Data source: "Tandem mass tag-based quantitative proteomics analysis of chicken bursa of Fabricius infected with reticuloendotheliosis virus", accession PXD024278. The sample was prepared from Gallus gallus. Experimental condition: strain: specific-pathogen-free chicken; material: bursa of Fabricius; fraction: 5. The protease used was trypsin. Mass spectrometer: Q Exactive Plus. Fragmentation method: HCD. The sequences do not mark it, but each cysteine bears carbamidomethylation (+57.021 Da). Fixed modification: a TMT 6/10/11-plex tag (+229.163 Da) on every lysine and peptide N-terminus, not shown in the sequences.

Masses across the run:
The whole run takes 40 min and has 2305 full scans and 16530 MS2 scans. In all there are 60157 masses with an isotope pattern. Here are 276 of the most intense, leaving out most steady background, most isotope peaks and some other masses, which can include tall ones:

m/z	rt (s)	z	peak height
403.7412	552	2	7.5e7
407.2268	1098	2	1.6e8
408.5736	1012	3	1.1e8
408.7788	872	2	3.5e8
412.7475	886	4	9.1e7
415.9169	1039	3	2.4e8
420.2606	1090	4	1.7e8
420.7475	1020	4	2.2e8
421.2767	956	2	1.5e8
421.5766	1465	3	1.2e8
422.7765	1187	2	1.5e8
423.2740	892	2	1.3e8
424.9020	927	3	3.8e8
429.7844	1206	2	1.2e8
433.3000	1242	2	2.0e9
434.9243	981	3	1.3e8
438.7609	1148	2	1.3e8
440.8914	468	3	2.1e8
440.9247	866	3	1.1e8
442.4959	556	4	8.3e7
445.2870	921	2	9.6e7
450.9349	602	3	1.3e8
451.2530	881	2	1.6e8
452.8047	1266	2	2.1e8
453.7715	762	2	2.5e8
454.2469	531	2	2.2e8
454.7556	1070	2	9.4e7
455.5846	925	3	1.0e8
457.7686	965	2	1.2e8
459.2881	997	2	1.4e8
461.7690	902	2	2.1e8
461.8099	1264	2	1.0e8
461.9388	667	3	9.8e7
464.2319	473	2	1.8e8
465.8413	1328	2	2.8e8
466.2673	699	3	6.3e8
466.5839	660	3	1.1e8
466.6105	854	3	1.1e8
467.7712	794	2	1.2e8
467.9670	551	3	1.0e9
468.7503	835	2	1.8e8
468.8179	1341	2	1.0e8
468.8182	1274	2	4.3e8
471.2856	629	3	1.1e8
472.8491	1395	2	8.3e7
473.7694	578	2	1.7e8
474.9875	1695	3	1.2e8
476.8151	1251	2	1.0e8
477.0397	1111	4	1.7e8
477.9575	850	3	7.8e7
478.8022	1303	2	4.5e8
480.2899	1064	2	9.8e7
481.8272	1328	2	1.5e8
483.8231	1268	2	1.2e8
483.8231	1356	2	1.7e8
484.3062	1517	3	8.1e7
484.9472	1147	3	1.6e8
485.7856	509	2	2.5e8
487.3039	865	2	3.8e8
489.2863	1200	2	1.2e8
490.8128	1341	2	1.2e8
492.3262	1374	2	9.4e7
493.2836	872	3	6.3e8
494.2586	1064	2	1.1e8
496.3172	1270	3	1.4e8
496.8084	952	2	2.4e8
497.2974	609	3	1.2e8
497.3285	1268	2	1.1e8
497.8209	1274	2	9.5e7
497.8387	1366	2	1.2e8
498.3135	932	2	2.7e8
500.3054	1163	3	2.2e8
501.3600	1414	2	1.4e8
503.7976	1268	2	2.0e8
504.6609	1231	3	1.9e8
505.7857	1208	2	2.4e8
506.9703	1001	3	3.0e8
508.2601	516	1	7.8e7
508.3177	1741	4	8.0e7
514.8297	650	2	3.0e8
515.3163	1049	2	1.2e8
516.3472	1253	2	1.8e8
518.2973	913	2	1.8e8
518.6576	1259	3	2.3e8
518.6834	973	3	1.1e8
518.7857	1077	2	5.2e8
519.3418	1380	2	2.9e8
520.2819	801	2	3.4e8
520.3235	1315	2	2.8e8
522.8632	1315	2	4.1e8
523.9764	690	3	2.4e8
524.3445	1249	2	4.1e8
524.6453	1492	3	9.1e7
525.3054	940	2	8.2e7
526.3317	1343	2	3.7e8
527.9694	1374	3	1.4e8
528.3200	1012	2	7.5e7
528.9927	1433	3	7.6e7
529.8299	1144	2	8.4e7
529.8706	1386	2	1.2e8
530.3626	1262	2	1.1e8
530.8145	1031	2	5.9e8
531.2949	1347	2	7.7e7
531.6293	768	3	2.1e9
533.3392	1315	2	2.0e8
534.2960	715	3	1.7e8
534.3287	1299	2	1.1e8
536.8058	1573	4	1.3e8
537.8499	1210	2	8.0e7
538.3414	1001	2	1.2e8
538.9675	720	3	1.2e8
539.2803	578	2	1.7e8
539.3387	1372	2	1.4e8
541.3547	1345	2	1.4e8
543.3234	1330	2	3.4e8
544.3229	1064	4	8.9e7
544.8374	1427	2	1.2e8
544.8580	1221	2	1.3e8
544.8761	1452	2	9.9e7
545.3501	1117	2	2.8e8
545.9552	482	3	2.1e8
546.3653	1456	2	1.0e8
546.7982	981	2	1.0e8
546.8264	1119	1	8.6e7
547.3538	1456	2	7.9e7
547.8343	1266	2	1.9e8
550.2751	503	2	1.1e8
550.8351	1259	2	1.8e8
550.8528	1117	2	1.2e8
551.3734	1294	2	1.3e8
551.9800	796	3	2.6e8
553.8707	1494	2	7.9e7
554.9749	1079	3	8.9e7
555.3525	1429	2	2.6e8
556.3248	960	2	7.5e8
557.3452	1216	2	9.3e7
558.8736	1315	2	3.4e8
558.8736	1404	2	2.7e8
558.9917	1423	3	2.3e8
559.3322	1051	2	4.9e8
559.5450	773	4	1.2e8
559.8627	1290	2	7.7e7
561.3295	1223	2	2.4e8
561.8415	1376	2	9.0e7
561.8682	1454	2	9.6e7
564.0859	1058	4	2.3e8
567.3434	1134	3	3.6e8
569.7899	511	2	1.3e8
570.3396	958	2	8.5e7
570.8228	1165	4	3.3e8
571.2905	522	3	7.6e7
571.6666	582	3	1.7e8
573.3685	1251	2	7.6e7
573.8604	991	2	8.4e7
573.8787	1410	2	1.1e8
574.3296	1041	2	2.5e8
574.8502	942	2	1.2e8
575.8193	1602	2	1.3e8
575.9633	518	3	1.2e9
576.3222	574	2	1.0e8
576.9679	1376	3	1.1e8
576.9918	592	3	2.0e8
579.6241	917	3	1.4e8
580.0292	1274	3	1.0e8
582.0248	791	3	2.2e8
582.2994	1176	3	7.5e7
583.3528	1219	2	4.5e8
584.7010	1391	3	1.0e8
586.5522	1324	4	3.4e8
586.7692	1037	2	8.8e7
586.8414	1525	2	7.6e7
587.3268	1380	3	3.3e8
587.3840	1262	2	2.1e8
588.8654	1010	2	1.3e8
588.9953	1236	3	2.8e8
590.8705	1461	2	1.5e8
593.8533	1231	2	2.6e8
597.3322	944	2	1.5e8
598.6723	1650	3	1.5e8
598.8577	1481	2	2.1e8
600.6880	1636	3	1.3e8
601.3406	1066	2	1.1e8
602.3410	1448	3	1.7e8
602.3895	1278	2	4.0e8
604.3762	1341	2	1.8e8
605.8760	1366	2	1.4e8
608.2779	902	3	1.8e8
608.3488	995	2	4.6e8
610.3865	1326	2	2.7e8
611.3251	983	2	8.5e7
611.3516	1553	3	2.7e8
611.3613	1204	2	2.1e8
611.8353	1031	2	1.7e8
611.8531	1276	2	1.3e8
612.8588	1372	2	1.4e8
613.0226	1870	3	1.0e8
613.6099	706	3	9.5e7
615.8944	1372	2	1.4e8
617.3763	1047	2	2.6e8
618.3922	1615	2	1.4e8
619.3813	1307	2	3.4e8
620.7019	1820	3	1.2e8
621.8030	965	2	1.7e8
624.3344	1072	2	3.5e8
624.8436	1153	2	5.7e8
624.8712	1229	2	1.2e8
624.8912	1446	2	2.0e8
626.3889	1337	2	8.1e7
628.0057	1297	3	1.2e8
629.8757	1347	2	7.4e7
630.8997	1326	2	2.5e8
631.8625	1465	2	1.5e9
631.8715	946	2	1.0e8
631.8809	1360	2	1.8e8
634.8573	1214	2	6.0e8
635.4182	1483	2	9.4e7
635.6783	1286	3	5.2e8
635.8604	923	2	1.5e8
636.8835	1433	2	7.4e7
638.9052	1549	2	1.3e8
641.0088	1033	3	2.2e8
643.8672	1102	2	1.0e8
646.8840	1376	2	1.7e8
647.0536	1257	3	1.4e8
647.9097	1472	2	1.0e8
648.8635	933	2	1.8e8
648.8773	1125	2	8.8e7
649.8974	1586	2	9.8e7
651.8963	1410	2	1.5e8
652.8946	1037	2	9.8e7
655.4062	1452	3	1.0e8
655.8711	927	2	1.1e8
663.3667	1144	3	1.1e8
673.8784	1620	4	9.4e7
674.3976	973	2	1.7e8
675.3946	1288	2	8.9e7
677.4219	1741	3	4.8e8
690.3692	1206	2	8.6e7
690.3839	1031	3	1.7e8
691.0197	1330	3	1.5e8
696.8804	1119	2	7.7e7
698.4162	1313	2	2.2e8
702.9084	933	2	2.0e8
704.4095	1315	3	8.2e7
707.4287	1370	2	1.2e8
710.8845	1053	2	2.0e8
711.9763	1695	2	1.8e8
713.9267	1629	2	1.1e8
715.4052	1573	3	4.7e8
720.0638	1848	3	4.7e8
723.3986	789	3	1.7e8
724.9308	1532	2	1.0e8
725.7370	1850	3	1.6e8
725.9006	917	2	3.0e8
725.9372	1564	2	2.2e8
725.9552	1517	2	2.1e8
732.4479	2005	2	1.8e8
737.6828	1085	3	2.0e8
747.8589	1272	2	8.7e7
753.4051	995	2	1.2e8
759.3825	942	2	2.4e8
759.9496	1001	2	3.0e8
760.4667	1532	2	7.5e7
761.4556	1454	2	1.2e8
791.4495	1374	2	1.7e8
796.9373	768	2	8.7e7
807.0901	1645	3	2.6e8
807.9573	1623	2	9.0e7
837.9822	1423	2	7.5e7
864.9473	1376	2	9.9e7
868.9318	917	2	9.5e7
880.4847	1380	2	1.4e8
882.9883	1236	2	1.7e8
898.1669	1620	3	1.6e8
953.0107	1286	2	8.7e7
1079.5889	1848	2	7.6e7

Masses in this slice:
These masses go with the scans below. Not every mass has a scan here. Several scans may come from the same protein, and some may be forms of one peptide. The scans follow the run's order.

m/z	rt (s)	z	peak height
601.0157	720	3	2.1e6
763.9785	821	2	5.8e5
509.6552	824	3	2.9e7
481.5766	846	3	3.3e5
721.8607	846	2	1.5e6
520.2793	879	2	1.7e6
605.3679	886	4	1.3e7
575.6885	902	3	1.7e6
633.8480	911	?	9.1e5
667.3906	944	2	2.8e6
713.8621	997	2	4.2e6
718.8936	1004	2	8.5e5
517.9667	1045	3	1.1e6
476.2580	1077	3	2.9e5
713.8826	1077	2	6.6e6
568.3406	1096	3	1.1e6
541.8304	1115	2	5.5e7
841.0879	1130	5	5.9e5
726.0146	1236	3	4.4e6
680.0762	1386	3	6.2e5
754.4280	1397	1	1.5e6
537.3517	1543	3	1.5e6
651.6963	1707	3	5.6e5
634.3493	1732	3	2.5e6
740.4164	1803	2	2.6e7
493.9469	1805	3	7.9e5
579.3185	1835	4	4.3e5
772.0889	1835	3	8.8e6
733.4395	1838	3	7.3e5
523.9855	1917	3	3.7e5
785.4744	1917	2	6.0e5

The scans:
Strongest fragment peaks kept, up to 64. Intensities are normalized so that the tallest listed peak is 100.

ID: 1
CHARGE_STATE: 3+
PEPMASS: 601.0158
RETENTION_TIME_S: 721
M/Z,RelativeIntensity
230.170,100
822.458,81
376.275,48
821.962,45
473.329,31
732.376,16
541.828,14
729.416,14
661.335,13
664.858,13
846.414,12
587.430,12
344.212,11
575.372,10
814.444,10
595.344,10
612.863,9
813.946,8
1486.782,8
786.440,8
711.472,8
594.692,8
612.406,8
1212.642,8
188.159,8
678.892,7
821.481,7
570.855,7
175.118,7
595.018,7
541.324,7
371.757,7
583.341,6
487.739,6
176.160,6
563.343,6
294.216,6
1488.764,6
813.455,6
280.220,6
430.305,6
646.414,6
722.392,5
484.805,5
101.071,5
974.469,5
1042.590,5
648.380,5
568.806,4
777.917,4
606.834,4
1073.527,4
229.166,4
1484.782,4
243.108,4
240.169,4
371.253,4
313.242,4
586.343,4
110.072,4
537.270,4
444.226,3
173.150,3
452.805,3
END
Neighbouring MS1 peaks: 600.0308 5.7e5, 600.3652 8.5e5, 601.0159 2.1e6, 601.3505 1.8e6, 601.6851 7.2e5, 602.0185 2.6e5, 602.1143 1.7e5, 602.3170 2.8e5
Ions assigned: y1 376.275; y2 473.329; y8²⁺ 570.855; y10²⁺ 678.892; y11²⁺ 729.416; b1 344.212; b4 661.335; b5 732.376; b6 846.414; b7 974.469; b10²⁺ 664.858; y3-NH3 612.406; y4-NH3 711.472; precursor-NH3³⁺ 595.344; imm Q 101.071; intact tag 230.170
Interpretation: NTSEANQVVRPK (near certain, 99%)

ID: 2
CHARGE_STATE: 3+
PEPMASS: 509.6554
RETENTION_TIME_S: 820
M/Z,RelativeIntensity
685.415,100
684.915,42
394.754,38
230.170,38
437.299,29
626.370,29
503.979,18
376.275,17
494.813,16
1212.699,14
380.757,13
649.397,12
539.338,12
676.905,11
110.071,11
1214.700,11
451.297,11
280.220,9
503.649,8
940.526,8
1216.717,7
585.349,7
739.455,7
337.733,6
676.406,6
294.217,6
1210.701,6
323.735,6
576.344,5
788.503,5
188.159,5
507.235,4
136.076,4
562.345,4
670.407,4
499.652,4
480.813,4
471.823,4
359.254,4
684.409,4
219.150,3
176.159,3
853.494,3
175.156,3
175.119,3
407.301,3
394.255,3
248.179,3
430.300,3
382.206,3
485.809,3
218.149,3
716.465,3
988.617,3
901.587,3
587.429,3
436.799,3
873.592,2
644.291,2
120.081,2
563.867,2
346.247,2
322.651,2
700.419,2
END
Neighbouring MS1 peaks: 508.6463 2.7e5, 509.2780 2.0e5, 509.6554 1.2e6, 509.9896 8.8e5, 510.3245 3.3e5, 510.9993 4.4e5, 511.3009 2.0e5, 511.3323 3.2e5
Ions assigned: y1 376.275; y2 539.338; y3 626.370; y4 739.455; y5 853.494; y6 940.526; b1 587.429; b1²⁺ 294.217; b2²⁺ 337.733; b3 788.503; b3²⁺ 394.754; b4 901.587; b4²⁺ 451.297; b5 988.617; b5²⁺ 494.813; b6²⁺ 576.344; b5-H2O²⁺ 485.809; a4 873.592; precursor-H2O³⁺ 503.649; precursor-NH3³⁺ 503.979; imm Y 136.076; intact tag 230.170
Interpretation: KSNISYK (near certain, 99%)

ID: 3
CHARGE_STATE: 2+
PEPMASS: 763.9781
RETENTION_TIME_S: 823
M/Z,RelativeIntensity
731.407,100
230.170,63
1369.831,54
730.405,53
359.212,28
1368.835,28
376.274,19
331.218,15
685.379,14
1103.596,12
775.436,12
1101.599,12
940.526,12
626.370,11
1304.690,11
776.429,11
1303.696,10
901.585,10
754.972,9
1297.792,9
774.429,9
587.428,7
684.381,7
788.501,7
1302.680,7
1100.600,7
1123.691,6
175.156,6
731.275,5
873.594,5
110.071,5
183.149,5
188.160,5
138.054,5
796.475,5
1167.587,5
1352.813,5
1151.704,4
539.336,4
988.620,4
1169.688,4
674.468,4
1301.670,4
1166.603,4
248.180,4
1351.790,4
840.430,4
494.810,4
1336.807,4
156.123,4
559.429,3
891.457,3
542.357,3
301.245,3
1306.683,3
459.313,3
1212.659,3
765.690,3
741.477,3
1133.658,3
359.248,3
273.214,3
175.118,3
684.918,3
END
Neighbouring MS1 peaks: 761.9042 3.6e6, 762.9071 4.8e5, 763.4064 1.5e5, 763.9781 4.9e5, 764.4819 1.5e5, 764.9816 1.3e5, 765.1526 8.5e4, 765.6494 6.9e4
The same neutral mass as scan 2, in a different charge state and at about the same time. Recurring here: scan 2's b3, b4, b5, b5²⁺, y1, y2, y3 and y6.
Ions assigned: y1 376.274; y2 539.336; y3 626.370; y6 940.526; b1 587.428; b2 674.468; b3 788.501; b4 901.585; b5 988.620; b5²⁺ 494.810; y1-NH3 359.248; b6-H2O 1133.658; a1 559.429; a4 873.594; precursor-H2O²⁺ 754.972; intact tag 230.170
Interpretation: KSNISYK (near certain, 99%)

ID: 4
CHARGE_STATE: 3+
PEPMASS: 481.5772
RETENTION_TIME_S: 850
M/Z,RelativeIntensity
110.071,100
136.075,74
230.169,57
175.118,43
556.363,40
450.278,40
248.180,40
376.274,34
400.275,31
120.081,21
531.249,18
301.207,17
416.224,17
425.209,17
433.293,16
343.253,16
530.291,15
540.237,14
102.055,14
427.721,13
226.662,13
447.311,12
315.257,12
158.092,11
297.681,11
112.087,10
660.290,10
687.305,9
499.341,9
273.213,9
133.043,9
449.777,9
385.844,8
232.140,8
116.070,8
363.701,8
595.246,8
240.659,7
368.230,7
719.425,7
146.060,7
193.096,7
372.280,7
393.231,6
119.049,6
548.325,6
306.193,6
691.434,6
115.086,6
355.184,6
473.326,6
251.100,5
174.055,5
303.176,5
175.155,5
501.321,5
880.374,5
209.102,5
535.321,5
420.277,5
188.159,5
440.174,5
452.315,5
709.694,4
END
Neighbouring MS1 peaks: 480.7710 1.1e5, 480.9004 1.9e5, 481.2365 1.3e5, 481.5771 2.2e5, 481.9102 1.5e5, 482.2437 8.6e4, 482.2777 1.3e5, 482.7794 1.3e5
Ions assigned: y1 175.118; y5 595.246; b1 301.207; b2 400.275; b3 499.341; b4 556.363; b5 719.425; y1-NH3 158.092; y4-CH4SO 416.224; y5-CH4SO 531.249; y6-CH4SO 660.290; y8-CH4SO 880.374; a1 273.213; a2 372.280; a5 691.434; imm E 102.055; imm R-NH3 112.087; imm Y 136.075; intact tag 230.169
Interpretation: AVVGYEDGTM(+15.99)R (near certain, 98%)

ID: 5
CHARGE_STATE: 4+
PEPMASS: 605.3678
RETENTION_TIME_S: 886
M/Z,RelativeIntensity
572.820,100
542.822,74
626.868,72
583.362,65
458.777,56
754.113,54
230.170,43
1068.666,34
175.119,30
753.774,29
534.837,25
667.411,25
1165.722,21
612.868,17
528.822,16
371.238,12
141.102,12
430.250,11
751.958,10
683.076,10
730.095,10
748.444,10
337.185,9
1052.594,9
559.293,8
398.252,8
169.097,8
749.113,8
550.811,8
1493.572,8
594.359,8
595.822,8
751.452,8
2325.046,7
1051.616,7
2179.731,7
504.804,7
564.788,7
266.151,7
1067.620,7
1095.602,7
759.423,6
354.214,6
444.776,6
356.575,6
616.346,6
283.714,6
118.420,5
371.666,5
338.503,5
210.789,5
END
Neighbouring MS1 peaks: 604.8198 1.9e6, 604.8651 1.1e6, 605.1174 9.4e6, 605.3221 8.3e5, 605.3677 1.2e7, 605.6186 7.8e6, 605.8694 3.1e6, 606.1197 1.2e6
Ions assigned: y1 175.119; y3 371.238; y8 1068.666; y8²⁺ 534.837; y9 1165.722; y9²⁺ 583.362; y11²⁺ 667.411; y13²⁺ 751.452; b2 430.250; b3 559.293; b4²⁺ 458.777; b6²⁺ 542.822; b8²⁺ 626.868; b14³⁺ 683.076; b16³⁺ 748.444; y3-NH3 354.214; b6-NH3 1067.620; internal PA-CO 141.102; internal PA 169.097; internal PAP 266.151; internal PAPA 337.185; internal EEK 616.346; intact tag 230.170; y13²⁺ 13C 751.958
Interpretation: AEEKPAPAPPAATKPVR at M+1 (near certain, 99%)

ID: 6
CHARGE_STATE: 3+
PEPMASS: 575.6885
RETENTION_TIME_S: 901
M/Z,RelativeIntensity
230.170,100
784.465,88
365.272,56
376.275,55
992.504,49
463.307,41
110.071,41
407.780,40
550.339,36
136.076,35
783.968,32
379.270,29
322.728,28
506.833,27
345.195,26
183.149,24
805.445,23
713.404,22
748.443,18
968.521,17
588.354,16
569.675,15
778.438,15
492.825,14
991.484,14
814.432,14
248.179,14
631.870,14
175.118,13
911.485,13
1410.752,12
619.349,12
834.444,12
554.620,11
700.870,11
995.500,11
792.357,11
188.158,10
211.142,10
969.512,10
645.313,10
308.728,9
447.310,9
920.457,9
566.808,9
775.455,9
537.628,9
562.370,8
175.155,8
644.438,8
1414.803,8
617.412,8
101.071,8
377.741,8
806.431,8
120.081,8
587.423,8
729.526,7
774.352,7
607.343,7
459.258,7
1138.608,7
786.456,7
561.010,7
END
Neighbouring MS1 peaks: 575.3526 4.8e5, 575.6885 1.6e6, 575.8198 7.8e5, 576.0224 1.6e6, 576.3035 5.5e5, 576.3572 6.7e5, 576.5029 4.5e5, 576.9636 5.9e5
Ions assigned: y1 376.275; y2 463.307; y3 550.339; y4 713.404; y7 968.521; y9 1138.608; b1 587.423; b2 644.438; b2²⁺ 322.728; b3²⁺ 379.270; b4²⁺ 407.780; b6²⁺ 506.833; b7²⁺ 588.354; b8²⁺ 631.870; a3 729.526; precursor-H2O³⁺ 569.675; imm Y 136.076; intact tag 230.170
Interpretation: KGIGPTYSSK (near certain, 99%)

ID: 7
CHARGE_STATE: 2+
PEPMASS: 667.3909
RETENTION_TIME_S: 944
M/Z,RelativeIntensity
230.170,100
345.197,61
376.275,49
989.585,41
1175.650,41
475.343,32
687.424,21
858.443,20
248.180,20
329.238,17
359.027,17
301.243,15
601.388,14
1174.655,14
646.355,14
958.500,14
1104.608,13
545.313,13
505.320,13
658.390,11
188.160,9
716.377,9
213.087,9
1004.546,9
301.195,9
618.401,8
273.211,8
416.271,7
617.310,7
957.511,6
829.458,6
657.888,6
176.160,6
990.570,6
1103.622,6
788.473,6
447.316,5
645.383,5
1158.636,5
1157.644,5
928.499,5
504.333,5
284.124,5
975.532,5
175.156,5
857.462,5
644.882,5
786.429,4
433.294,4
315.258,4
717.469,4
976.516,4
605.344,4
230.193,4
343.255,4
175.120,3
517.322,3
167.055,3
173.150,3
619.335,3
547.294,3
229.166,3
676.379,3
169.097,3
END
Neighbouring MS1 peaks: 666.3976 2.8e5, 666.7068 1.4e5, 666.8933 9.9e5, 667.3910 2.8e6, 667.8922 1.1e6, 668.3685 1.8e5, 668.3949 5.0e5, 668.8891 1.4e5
Ions assigned: y1 376.275; y2 475.343; y4 687.424; y5 788.473; y7 1004.546; b1 329.238; b2 416.271; b3 545.313; b4 646.355; b6 858.443; b7 957.511; a1 301.243; a3 517.322; precursor-H2O²⁺ 657.888; intact tag 230.170; precursor-H2O²⁺ 13C 658.390
Interpretation: VSETPDVK at M+1 (near certain, 98%)

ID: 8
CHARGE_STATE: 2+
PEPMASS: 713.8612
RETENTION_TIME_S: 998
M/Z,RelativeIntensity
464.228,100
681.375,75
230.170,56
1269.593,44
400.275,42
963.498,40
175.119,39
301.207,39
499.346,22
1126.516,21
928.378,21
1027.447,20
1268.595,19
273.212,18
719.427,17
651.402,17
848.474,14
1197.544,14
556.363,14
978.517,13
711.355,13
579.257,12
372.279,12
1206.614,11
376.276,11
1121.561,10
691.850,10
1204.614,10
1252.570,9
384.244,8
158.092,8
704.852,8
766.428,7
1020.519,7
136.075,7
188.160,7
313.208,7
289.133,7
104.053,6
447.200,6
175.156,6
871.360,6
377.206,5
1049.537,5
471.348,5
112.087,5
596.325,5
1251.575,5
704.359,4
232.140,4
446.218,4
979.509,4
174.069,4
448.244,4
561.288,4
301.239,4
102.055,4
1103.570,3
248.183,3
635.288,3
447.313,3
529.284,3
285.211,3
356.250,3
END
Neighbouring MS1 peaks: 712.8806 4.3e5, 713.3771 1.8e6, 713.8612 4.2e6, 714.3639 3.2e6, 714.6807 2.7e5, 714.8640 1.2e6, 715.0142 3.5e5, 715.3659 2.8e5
Relative to scan 4, this peptide measures about 16.00 Da lighter. The peaks in common include scan 4's b1, b2, b3, b4, b5 and y1. Moved by the same mass: scan 4's y5 to 579.257.
Ions assigned: y1 175.119; y4 464.228; y5 579.257; y7 871.360; y8 928.378; y9 1027.447; y10 1126.516; b1 301.207; b2 400.275; b3 499.346; b4 556.363; b5 719.427; b6 848.474; b7 963.498; b8 1020.519; b9 1121.561; y1-NH3 158.092; y2-NH3 289.133; y4-H2O 446.218; y4-NH3 447.200; a1 273.212; a2 372.279; a3 471.348; precursor-H2O²⁺ 704.852; imm E 102.055; imm M 104.053; imm R-NH3 112.087; imm Y 136.075; intact tag 230.170
Interpretation: AVVGYEDGTMR (near certain, 99%)

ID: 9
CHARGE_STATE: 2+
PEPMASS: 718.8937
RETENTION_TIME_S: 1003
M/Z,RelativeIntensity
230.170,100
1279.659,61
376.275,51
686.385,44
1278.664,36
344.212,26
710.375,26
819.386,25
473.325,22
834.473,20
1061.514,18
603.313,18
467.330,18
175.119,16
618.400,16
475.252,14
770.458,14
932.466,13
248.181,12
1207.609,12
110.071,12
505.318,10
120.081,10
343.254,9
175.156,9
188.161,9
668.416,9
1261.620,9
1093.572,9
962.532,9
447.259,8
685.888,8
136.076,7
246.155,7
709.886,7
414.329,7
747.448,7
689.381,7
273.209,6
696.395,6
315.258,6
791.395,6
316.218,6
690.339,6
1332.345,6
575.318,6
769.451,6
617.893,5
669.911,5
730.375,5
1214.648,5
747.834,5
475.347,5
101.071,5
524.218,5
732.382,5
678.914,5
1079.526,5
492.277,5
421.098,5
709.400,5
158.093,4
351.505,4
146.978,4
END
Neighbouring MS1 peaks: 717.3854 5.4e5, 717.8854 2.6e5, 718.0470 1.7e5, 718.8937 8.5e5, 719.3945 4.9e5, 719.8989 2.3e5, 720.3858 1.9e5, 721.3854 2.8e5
Ions assigned: y1 376.275; y2 505.318; y3 618.400; y4 747.448; y5 834.473; y6 962.532; y7 1093.572; b1 344.212; b2 475.252; b3 603.313; b4 690.339; b5 819.386; b6 932.466; b7 1061.514; a1 316.218; a2 447.259; a3 575.318; a5 791.395; precursor-H2O²⁺ 709.886; precursor-NH3²⁺ 710.375; imm Q 101.071; intact tag 230.170
Interpretation: NMQSELEK (near certain, 99%)

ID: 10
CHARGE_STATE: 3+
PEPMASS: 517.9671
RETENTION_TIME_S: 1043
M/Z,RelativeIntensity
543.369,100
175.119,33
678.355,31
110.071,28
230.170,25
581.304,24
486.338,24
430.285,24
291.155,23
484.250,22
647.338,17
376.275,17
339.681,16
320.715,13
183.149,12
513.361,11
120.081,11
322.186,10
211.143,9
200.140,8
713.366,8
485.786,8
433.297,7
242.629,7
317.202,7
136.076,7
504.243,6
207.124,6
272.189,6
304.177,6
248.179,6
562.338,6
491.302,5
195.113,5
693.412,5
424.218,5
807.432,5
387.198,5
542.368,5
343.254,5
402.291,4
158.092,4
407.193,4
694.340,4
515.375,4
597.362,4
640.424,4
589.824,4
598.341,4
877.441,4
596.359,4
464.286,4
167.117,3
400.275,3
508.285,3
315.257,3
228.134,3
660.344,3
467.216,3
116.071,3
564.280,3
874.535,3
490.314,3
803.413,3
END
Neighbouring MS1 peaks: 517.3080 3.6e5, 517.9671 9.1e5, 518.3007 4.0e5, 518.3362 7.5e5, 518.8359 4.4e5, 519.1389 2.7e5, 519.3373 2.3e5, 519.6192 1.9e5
Ions assigned: y1 175.119; y3 387.198; y4 484.250; y4²⁺ 242.629; y5 581.304; y5²⁺ 291.155; y6 678.355; y6²⁺ 339.681; b1 317.202; b2 430.285; b3 543.369; b4 640.424; b6 874.535; y1-NH3 158.092; y5-NH3 564.280; y6-H2O 660.344; a2 402.291; a3 515.375; internal PP-CO 167.117; internal LP-CO 183.149; internal PP 195.113; internal LP 211.143; internal PPPD 407.193; internal PPPPD 504.243; imm H 110.071; intact tag 230.170
Interpretation: SILPPHPPPPDR (near certain, 99%)

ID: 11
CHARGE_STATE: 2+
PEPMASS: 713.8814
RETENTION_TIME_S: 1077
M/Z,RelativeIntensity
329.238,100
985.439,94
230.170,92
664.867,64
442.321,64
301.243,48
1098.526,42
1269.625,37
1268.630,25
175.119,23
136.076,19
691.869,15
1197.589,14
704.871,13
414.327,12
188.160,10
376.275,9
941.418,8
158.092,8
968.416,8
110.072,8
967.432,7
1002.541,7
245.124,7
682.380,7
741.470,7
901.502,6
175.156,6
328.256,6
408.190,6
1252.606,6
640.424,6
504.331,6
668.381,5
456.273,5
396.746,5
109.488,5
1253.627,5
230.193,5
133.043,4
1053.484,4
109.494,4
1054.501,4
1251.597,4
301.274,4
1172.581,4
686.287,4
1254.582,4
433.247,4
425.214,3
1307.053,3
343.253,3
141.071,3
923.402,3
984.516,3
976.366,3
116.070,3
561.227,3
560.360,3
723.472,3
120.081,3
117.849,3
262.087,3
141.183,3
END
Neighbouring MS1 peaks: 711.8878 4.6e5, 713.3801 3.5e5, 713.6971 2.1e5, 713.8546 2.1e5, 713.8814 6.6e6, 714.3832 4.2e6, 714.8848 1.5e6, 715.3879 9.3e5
Ions assigned: y1 175.119; y3 425.214; y5 686.287; y8 985.439; y9 1098.526; b1 329.238; b2 442.321; b4 640.424; b5 741.470; b6 901.502; b7 1002.541; y1-NH3 158.092; y2-NH3 245.124; y3-NH3 408.190; y8-H2O 967.432; y8-NH3 968.416; a1 301.243; a2 414.327; precursor-H2O²⁺ 704.871; internal TC 262.087; imm C(cam) 133.043; imm Y 136.076; intact tag 230.170
Interpretation: VIPTTCTYSR (near certain, 99%)

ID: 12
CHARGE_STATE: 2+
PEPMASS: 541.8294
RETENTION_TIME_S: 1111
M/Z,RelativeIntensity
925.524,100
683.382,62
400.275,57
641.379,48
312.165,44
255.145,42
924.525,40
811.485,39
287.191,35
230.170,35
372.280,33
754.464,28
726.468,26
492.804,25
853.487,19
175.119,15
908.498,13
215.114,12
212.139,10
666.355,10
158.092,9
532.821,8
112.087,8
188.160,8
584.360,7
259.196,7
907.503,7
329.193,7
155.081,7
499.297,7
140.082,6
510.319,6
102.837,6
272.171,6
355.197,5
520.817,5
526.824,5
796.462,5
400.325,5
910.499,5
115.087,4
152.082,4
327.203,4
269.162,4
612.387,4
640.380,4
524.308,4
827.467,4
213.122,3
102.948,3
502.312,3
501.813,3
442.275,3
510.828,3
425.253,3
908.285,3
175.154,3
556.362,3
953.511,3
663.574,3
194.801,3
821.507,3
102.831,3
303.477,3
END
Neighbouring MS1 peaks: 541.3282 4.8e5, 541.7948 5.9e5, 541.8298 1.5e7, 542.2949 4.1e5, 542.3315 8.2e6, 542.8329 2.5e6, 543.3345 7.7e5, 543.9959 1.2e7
Ions assigned: y1 175.119; y2 272.171; y3 329.193; y4 442.275; y5 499.297; y7 683.382; y8 796.462; b1 287.191; b2 400.275; b4 584.360; b5 641.379; b6 754.464; b7 811.485; y1-NH3 158.092; y2-NH3 255.145; y3-NH3 312.165; y4-NH3 425.253; y7-NH3 666.355; a1 259.196; a2 372.280; a4 556.362; a6 726.468; precursor-H2O²⁺ 532.821; internal GP 155.081; internal LPSG 355.197; imm R-NH3 112.087; intact tag 230.170
Interpretation: GLPSGLGPR (near certain, 99%)

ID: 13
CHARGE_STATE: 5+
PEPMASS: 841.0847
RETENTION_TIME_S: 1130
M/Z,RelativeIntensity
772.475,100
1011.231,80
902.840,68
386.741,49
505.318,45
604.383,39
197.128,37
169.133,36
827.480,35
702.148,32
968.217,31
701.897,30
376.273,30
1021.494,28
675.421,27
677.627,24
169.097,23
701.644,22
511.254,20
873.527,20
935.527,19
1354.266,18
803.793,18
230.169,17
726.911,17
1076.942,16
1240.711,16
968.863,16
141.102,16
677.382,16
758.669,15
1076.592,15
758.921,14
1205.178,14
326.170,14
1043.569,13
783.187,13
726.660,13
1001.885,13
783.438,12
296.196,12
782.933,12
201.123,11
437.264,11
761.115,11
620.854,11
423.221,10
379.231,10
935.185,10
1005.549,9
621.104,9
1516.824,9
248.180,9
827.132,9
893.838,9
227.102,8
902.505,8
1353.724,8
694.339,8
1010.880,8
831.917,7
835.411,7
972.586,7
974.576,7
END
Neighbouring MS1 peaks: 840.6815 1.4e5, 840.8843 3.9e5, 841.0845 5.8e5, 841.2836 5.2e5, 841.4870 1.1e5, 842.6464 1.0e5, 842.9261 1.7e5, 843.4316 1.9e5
Ions assigned: y1 376.273; y2 505.318; y3 604.383; y4 675.421; y5 772.475; y5²⁺ 386.741; y6 873.527; y6²⁺ 437.264; y7 972.586; b12²⁺ 1205.178; b12³⁺ 803.793; b13²⁺ 1240.711; b13³⁺ 827.480; b15³⁺ 902.840; b16³⁺ 935.185; b17³⁺ 968.217; b18³⁺ 1011.231; b19³⁺ 1043.569; b20³⁺ 1076.592; internal AP-CO 141.102; internal AP 169.097; internal PV-CO 169.133; internal PV 197.128; internal VT 201.123; internal PE 227.102; internal PVV 296.196; internal EPV 326.170; internal PEPV 423.221; intact tag 230.169; b16³⁺ 13C 935.527
Interpretation: EKEKEEEKPVHEAPEPVEPVVTPAVEK at M+2 (near certain, 99%)

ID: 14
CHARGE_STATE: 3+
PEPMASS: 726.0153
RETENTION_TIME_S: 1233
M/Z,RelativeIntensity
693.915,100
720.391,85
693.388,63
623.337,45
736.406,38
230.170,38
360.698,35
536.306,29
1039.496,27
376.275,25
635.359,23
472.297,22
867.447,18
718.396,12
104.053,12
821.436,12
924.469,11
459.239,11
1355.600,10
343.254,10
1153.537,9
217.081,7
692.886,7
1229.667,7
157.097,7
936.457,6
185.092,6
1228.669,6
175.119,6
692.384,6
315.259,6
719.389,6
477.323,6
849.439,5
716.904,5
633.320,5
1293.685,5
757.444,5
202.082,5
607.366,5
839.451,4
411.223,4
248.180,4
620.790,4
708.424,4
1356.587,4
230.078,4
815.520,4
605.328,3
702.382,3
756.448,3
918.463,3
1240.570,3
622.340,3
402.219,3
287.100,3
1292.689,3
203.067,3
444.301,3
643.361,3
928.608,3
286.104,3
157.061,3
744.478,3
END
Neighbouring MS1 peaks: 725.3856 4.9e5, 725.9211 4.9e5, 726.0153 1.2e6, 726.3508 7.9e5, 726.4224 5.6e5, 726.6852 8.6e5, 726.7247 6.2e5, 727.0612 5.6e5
Ions assigned: y1 376.275; y2 536.306; y3 623.337; y4 720.391; y4²⁺ 360.698; y5 821.436; y5²⁺ 411.223; y6 936.457; b1 343.254; b2 472.297; b3 635.359; b4 736.406; b5 867.447; b6 924.469; b7 1039.496; b8 1153.537; b9 1240.570; b10 1355.600; y3-H2O 605.328; y4-H2O 702.382; y5-H2O²⁺ 402.219; b4-H2O 718.396; b5-H2O 849.439; a1 315.259; a2 444.301; a3 607.366; a5 839.451; internal PS-CO 157.097; internal PS 185.092; internal NS 202.082; internal SD 203.067; internal DT 217.081; internal DN 230.078; internal GDN 287.100; imm M 104.053; intact tag 230.170
Interpretation: LEYTMGDNSDTPSCK (near certain, 99%)

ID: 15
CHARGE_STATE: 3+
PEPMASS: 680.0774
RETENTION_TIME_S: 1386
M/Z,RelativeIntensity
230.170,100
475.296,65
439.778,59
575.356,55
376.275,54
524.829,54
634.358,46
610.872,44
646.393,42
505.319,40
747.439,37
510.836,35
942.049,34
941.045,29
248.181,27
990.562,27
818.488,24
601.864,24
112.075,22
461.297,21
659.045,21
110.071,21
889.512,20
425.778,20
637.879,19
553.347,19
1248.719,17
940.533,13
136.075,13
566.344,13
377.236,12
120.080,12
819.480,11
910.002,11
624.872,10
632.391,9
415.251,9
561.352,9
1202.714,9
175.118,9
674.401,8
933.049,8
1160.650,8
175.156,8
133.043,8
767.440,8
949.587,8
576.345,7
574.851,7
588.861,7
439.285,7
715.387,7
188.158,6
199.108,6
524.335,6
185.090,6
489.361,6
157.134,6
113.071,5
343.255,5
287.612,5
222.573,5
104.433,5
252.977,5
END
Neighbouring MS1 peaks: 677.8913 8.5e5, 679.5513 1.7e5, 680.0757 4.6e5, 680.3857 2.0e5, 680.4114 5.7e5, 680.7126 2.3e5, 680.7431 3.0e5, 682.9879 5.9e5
Ions assigned: no ion series assigned
Interpretation: unidentified

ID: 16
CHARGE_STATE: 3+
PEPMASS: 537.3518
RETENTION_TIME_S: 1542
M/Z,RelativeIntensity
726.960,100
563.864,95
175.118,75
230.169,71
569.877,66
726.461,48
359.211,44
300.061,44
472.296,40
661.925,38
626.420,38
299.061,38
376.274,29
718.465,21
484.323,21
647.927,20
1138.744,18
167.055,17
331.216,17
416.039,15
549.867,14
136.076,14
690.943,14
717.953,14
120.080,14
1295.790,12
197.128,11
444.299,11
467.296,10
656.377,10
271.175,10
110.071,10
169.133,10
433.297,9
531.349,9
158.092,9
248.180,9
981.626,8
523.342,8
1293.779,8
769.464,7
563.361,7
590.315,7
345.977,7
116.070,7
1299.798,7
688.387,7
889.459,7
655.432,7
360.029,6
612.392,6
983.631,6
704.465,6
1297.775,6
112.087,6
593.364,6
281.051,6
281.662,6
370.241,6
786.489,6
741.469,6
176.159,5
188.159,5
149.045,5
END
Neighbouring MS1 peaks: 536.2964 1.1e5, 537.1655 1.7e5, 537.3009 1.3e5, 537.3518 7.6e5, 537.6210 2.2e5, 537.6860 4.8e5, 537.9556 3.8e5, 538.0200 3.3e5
Ions assigned: y1 175.118; y4 484.323; y8 1138.744; y8²⁺ 569.877; y9²⁺ 626.420; b1 359.211; b2 472.296; b4 656.377; b5 769.464; b6²⁺ 563.864; b7²⁺ 612.392; b8²⁺ 661.925; b9²⁺ 718.465; y1-NH3 158.092; y2-NH3 271.175; y3-NH3 370.241; y4-NH3 467.296; a1 331.216; a2 444.299; a5 741.469; precursor-H2O³⁺ 531.349; internal PV-CO 169.133; internal PV 197.128; internal PSLK 655.432; imm R-NH3 112.087; intact tag 230.169
Interpretation: ELPSLKPVLR (near certain, 99%)

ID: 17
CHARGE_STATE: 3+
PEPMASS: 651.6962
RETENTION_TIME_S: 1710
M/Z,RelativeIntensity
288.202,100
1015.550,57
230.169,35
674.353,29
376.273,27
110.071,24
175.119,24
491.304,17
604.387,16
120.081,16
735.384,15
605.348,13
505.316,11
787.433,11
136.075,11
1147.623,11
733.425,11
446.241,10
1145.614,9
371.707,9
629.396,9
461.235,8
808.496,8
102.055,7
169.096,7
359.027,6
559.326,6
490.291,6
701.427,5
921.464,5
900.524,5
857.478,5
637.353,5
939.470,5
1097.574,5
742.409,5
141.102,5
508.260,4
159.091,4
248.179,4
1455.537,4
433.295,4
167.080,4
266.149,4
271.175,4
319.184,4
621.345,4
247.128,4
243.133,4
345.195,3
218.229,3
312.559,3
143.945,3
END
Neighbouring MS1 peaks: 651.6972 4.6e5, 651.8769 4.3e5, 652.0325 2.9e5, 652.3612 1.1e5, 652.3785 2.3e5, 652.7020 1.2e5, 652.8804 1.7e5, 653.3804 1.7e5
Ions assigned: y1 376.273; y2 491.304; y3 604.387; y4 733.425; b2 490.291; b3 637.353; b6 939.470; y6-NH3 900.524; b6-H2O 921.464; imm E 102.055; imm F 120.081; intact tag 230.169
Interpretation: M(+15.99)IFSQSPALELDK (near certain, 99%)

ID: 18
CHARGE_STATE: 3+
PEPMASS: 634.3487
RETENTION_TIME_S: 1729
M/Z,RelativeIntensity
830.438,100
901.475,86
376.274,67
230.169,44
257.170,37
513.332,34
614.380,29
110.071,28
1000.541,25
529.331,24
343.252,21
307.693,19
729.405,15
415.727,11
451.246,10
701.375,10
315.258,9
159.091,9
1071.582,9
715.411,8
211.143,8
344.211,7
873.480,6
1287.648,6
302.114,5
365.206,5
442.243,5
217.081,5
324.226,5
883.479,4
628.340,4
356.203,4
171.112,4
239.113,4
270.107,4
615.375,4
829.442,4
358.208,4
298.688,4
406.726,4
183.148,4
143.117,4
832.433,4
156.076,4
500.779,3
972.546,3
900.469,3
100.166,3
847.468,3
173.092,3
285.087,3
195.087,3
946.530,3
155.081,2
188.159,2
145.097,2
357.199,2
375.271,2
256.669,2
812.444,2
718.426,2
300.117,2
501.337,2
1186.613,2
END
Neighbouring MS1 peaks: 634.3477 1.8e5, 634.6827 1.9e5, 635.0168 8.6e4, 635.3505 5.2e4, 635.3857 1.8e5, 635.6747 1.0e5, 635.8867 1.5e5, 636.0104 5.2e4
Ions assigned: y1 376.274; y2 513.332; y2²⁺ 257.170; y3 614.380; y3²⁺ 307.693; y4 729.405; y4²⁺ 365.206; y5²⁺ 415.727; y6²⁺ 451.246; y7²⁺ 500.779; y9 1186.613; b1 343.252; b2 529.331; b3 715.411; b4 830.438; b5 901.475; b6 1000.541; b7 1071.582; b9 1287.648; y3-H2O²⁺ 298.688; y4-H2O²⁺ 356.203; y5-H2O 812.444; y5-H2O²⁺ 406.726; y6-H2O²⁺ 442.243; a1 315.258; a2 501.337; a5 873.480; a6 972.546; precursor-H2O³⁺ 628.340; internal AV-CO 143.117; internal AT-CO 145.097; internal AT-H2O 155.081; internal AV 171.112; internal AT 173.092; internal TD 217.081; internal TH 239.113; internal WD 302.114; imm H 110.071; imm W 159.091; intact tag 230.169
Interpretation: LWWDAVATDTHK (near certain, 99%)

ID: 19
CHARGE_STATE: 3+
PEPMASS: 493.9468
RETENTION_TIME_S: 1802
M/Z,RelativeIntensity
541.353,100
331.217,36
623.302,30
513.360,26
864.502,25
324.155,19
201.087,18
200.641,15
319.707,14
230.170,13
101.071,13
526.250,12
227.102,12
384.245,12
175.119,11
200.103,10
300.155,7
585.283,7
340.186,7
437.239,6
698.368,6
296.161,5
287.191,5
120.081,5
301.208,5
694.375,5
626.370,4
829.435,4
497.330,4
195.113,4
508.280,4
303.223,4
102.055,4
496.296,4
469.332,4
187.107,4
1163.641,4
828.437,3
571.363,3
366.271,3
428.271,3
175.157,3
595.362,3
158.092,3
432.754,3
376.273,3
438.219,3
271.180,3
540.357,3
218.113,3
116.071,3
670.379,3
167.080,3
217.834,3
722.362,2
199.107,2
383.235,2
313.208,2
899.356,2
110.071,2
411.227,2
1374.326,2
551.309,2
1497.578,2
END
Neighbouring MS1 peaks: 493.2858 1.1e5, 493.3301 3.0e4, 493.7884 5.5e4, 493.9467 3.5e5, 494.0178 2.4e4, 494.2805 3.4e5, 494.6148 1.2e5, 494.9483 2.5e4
Ions assigned: y2 218.113; b1 331.217; b2 428.271; b3 541.353; b6 864.502; b9 1163.641; y2-H2O 200.103; y2-NH3 201.087; y3-NH3 300.155; a1 303.223; a3 513.360; internal PP 195.113; internal PE-CO 199.107; internal PE 227.102; internal PPE 324.155; internal PEL 340.186; internal PELA 411.227; internal LPPE 437.239; internal PPELA 508.280; internal PELAD 526.250; internal PPELAD 623.302; imm Q 101.071; imm E 102.055; intact tag 230.170
Interpretation: TPLPPELADVQA (near certain, 99%)

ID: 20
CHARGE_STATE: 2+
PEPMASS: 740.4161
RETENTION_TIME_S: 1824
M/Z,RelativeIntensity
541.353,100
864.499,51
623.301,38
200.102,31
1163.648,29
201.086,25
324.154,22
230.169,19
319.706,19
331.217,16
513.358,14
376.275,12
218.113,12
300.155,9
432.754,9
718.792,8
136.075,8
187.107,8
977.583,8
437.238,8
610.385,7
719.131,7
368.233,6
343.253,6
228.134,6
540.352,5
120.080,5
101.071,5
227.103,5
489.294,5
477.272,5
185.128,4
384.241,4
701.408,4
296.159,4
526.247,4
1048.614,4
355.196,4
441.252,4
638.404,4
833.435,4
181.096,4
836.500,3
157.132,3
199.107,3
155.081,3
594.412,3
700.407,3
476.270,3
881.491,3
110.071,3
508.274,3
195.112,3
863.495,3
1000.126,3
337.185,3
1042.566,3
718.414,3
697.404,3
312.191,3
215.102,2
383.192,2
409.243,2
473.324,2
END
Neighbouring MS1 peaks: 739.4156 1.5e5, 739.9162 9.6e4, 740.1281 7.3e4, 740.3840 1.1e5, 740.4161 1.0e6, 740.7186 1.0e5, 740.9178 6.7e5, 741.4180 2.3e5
The same neutral mass as scan 19, at another charge and at about the same time. The peaks in common include scan 19's b1, b3, b6, b9 and y2.
Ions assigned: y2 218.113; b1 331.217; b3 541.353; b4 638.404; b6 864.499; b7 977.583; b8 1048.614; b9 1163.648; y2-H2O 200.102; y2-NH3 201.086; y3-NH3 300.155; a3 513.358; a6 836.500; internal LA-CO 157.132; internal LA 185.128; internal DV-CO 187.107; internal PP 195.112; internal PE-CO 199.107; internal DV 215.102; internal PE 227.103; internal VQ 228.134; internal PPE 324.154; internal LPPE 437.238; internal PPELA 508.274; internal PELAD 526.247; internal PPELAD 623.301; imm Q 101.071; intact tag 230.169
Interpretation: TPLPPELADVQA (near certain, 99%)

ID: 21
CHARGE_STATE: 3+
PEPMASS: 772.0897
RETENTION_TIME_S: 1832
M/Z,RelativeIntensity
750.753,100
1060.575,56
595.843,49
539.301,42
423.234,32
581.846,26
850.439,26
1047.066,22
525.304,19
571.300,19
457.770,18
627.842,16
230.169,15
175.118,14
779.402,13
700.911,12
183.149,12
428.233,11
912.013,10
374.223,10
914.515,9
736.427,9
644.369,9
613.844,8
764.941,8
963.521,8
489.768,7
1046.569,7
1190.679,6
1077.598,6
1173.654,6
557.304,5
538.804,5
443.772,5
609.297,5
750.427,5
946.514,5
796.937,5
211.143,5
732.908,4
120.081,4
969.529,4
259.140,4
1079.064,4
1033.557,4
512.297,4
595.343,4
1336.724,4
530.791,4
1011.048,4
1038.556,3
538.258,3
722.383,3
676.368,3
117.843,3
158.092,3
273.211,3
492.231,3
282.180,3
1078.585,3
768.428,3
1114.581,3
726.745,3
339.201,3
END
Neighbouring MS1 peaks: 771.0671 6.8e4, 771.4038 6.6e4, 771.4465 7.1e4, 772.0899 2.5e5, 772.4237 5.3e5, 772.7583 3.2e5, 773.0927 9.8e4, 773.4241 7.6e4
Ions assigned: y1 175.118; y3 423.234; y4 538.258; y5 609.297; y6 722.383; y7 779.402; y8 850.439; y9 963.521; y10 1060.575; y10²⁺ 530.791; y11 1173.654; y12 1336.724; y14²⁺ 912.013; y15²⁺ 969.529; b2 492.231; b4²⁺ 489.768; b5²⁺ 571.300; b6²⁺ 627.842; b7²⁺ 676.368; b8²⁺ 732.908; b9²⁺ 768.428; b10²⁺ 796.937; b13²⁺ 946.514; y1-NH3 158.092; y2-NH3 259.140; b2-CH4SO 428.233; b5-CH4SO 1077.598; b6-CH4SO 1190.679; b14-H2O²⁺ 1011.048; precursor-CH4SO³⁺ 750.753; internal PIA 282.180; internal PIAG 339.201; imm F 120.081; intact tag 230.169
Interpretation: M(+15.99)DKEYLPIAGLADFTR (near certain, 99%)

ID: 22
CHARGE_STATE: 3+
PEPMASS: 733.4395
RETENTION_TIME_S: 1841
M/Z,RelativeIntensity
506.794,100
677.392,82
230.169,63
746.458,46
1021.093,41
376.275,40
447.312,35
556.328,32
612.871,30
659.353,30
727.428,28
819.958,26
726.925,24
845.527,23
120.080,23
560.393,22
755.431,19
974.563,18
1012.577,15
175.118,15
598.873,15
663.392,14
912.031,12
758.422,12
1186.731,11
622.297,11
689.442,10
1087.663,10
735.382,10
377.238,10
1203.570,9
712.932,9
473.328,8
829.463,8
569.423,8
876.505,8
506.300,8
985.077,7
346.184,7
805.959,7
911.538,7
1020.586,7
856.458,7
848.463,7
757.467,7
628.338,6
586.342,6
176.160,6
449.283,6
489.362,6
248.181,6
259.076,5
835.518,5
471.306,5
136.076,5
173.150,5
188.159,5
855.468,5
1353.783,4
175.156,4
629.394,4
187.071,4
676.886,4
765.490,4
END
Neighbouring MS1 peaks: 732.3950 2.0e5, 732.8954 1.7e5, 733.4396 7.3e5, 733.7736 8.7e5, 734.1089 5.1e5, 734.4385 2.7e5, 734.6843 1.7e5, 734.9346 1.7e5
Ions assigned: y1 376.275; y2 447.312; y3 560.393; y4 689.442; y5 746.458; y6 845.527; y7 974.563; y8 1087.663; y9 1186.731; y12²⁺ 911.538; b1 377.238; b3²⁺ 449.283; b4 1012.577; b4²⁺ 506.794; b5²⁺ 556.328; b6²⁺ 612.871; b7 1353.783; b7²⁺ 677.392; b8²⁺ 726.925; b9²⁺ 755.431; b10²⁺ 819.958; b11²⁺ 876.505; b12²⁺ 912.031; precursor-H2O³⁺ 727.428; internal GE 187.071; imm F 120.080; imm Y 136.076; intact tag 230.169
Interpretation: FYKDVLEVGELAK (near certain, 99%)

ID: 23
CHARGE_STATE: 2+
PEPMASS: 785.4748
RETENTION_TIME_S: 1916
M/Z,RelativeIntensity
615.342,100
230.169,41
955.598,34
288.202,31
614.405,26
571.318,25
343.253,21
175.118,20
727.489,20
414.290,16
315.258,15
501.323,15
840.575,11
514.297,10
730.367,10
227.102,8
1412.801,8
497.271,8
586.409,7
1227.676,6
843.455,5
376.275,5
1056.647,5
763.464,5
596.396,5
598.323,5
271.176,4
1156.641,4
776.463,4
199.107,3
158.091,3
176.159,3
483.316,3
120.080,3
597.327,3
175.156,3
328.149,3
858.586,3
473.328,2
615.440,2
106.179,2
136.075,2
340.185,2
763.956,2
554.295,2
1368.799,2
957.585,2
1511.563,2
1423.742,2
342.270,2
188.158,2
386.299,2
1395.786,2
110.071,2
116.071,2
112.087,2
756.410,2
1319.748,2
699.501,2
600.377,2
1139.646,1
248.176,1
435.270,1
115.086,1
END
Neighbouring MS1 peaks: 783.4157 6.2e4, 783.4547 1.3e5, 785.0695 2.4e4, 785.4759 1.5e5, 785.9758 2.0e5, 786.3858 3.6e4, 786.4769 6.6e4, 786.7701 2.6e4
Ions assigned: y1 175.118; y2 288.202; y4 514.297; y5 615.342; y6 730.367; y7 843.455; b1 343.253; b2 414.290; b3 501.323; b4 614.405; b5 727.489; b6 840.575; b7 955.598; b8 1056.647; y1-NH3 158.091; y2-NH3 271.176; y4-NH3 497.271; y5-H2O 597.327; y5-NH3 598.323; b3-H2O 483.316; b4-H2O 596.396; a1 315.258; a2 386.299; a3 473.328; a4 586.409; precursor-H2O²⁺ 776.463; internal TP 199.107; internal PE 227.102; internal TPE 328.149; internal PEL 340.185; imm R-NH3 112.087; intact tag 230.169
Interpretation: IASLILN(+0.98)TPELR (near certain, 99%)

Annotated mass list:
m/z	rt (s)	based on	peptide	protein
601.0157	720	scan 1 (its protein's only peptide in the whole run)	NTSEANQVVRPK	UBR3 (rests on one peptide)
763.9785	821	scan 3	KSNISYK	FACT complex subunit (A0A8V0X2U7)
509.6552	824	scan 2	KSNISYK	FACT complex subunit (A0A8V0X2U7)
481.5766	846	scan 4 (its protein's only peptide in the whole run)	AVVGYEDGTM(+15.99)R	AAMP (rests on one peptide)
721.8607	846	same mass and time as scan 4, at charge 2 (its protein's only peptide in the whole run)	AVVGYEDGTM(+15.99)R	AAMP (rests on one peptide)
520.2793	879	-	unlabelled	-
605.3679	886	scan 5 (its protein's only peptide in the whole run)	AEEKPAPAPPAATKPVR at M+1	PRRC2C (rests on one peptide)
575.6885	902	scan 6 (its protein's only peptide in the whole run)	KGIGPTYSSK	ADSS1 (rests on one peptide)
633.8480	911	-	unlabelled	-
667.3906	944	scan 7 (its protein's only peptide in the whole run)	VSETPDVK at M+1	RNF169 (rests on one peptide)
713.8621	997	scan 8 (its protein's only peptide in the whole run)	AVVGYEDGTMR	AAMP (rests on one peptide)
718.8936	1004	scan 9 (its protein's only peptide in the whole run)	NMQSELEK	CDK5RAP2 (rests on one peptide)
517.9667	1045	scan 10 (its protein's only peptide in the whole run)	SILPPHPPPPDR	PRRC2C (rests on one peptide)
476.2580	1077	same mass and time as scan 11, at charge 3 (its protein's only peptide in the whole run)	VIPTTCTYSR	WDR70 (rests on one peptide)
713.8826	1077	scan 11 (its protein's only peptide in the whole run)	VIPTTCTYSR	WDR70 (rests on one peptide)
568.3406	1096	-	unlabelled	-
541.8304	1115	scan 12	GLPSGLGPR	EIF4G1
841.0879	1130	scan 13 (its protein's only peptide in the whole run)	EKEKEEEKPVHEAPEPVEPVVTPAVEK at M+2	PRRC2C (rests on one peptide)
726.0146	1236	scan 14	LEYTMGDNSDTPSCK	EIF4G1
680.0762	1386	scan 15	unlabelled	-
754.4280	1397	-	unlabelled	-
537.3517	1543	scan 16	ELPSLKPVLR	ITGA9
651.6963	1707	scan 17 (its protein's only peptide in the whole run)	M(+15.99)IFSQSPALELDK	Nuclear receptor-binding protein (Q5ZHL8) (rests on one peptide)
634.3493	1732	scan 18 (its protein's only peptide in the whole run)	LWWDAVATDTHK	MAN2B2 (rests on one peptide)
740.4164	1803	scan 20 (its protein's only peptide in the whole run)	TPLPPELADVQA	ZNF706 (rests on one peptide)
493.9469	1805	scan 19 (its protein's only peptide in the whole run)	TPLPPELADVQA	ZNF706 (rests on one peptide)
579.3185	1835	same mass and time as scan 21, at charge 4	M(+15.99)DKEYLPIAGLADFTR	GOT2
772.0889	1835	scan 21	M(+15.99)DKEYLPIAGLADFTR	GOT2
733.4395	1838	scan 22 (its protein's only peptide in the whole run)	FYKDVLEVGELAK	NAA50 (rests on one peptide)
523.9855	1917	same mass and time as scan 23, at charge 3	IASLILN(+0.98)TPELR	GOT2
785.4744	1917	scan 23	IASLILN(+0.98)TPELR	GOT2

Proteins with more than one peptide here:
- Scans 5, 10 and 13: 3 peptides of Flavin containing dimethylaniline monoxygenase 4 (PRRC2C, A0A8V0YP40). These scans cover residues 406-417, 579-605 and 2629-2645 of its 2661 residues.
- Scans 12 and 14: 2 peptides of Eukaryotic translation initiation factor 4 gamma 1 (EIF4G1, A0A8V0Z8Y0). These scans cover residues 742-750 and 1470-1484 of its 1647 residues.
- Scans 21 and 23: 2 peptides of Aspartate aminotransferase, mitochondrial (GOT2, P00508). These scans cover residues 85-100 and 319-330 of its 423 residues.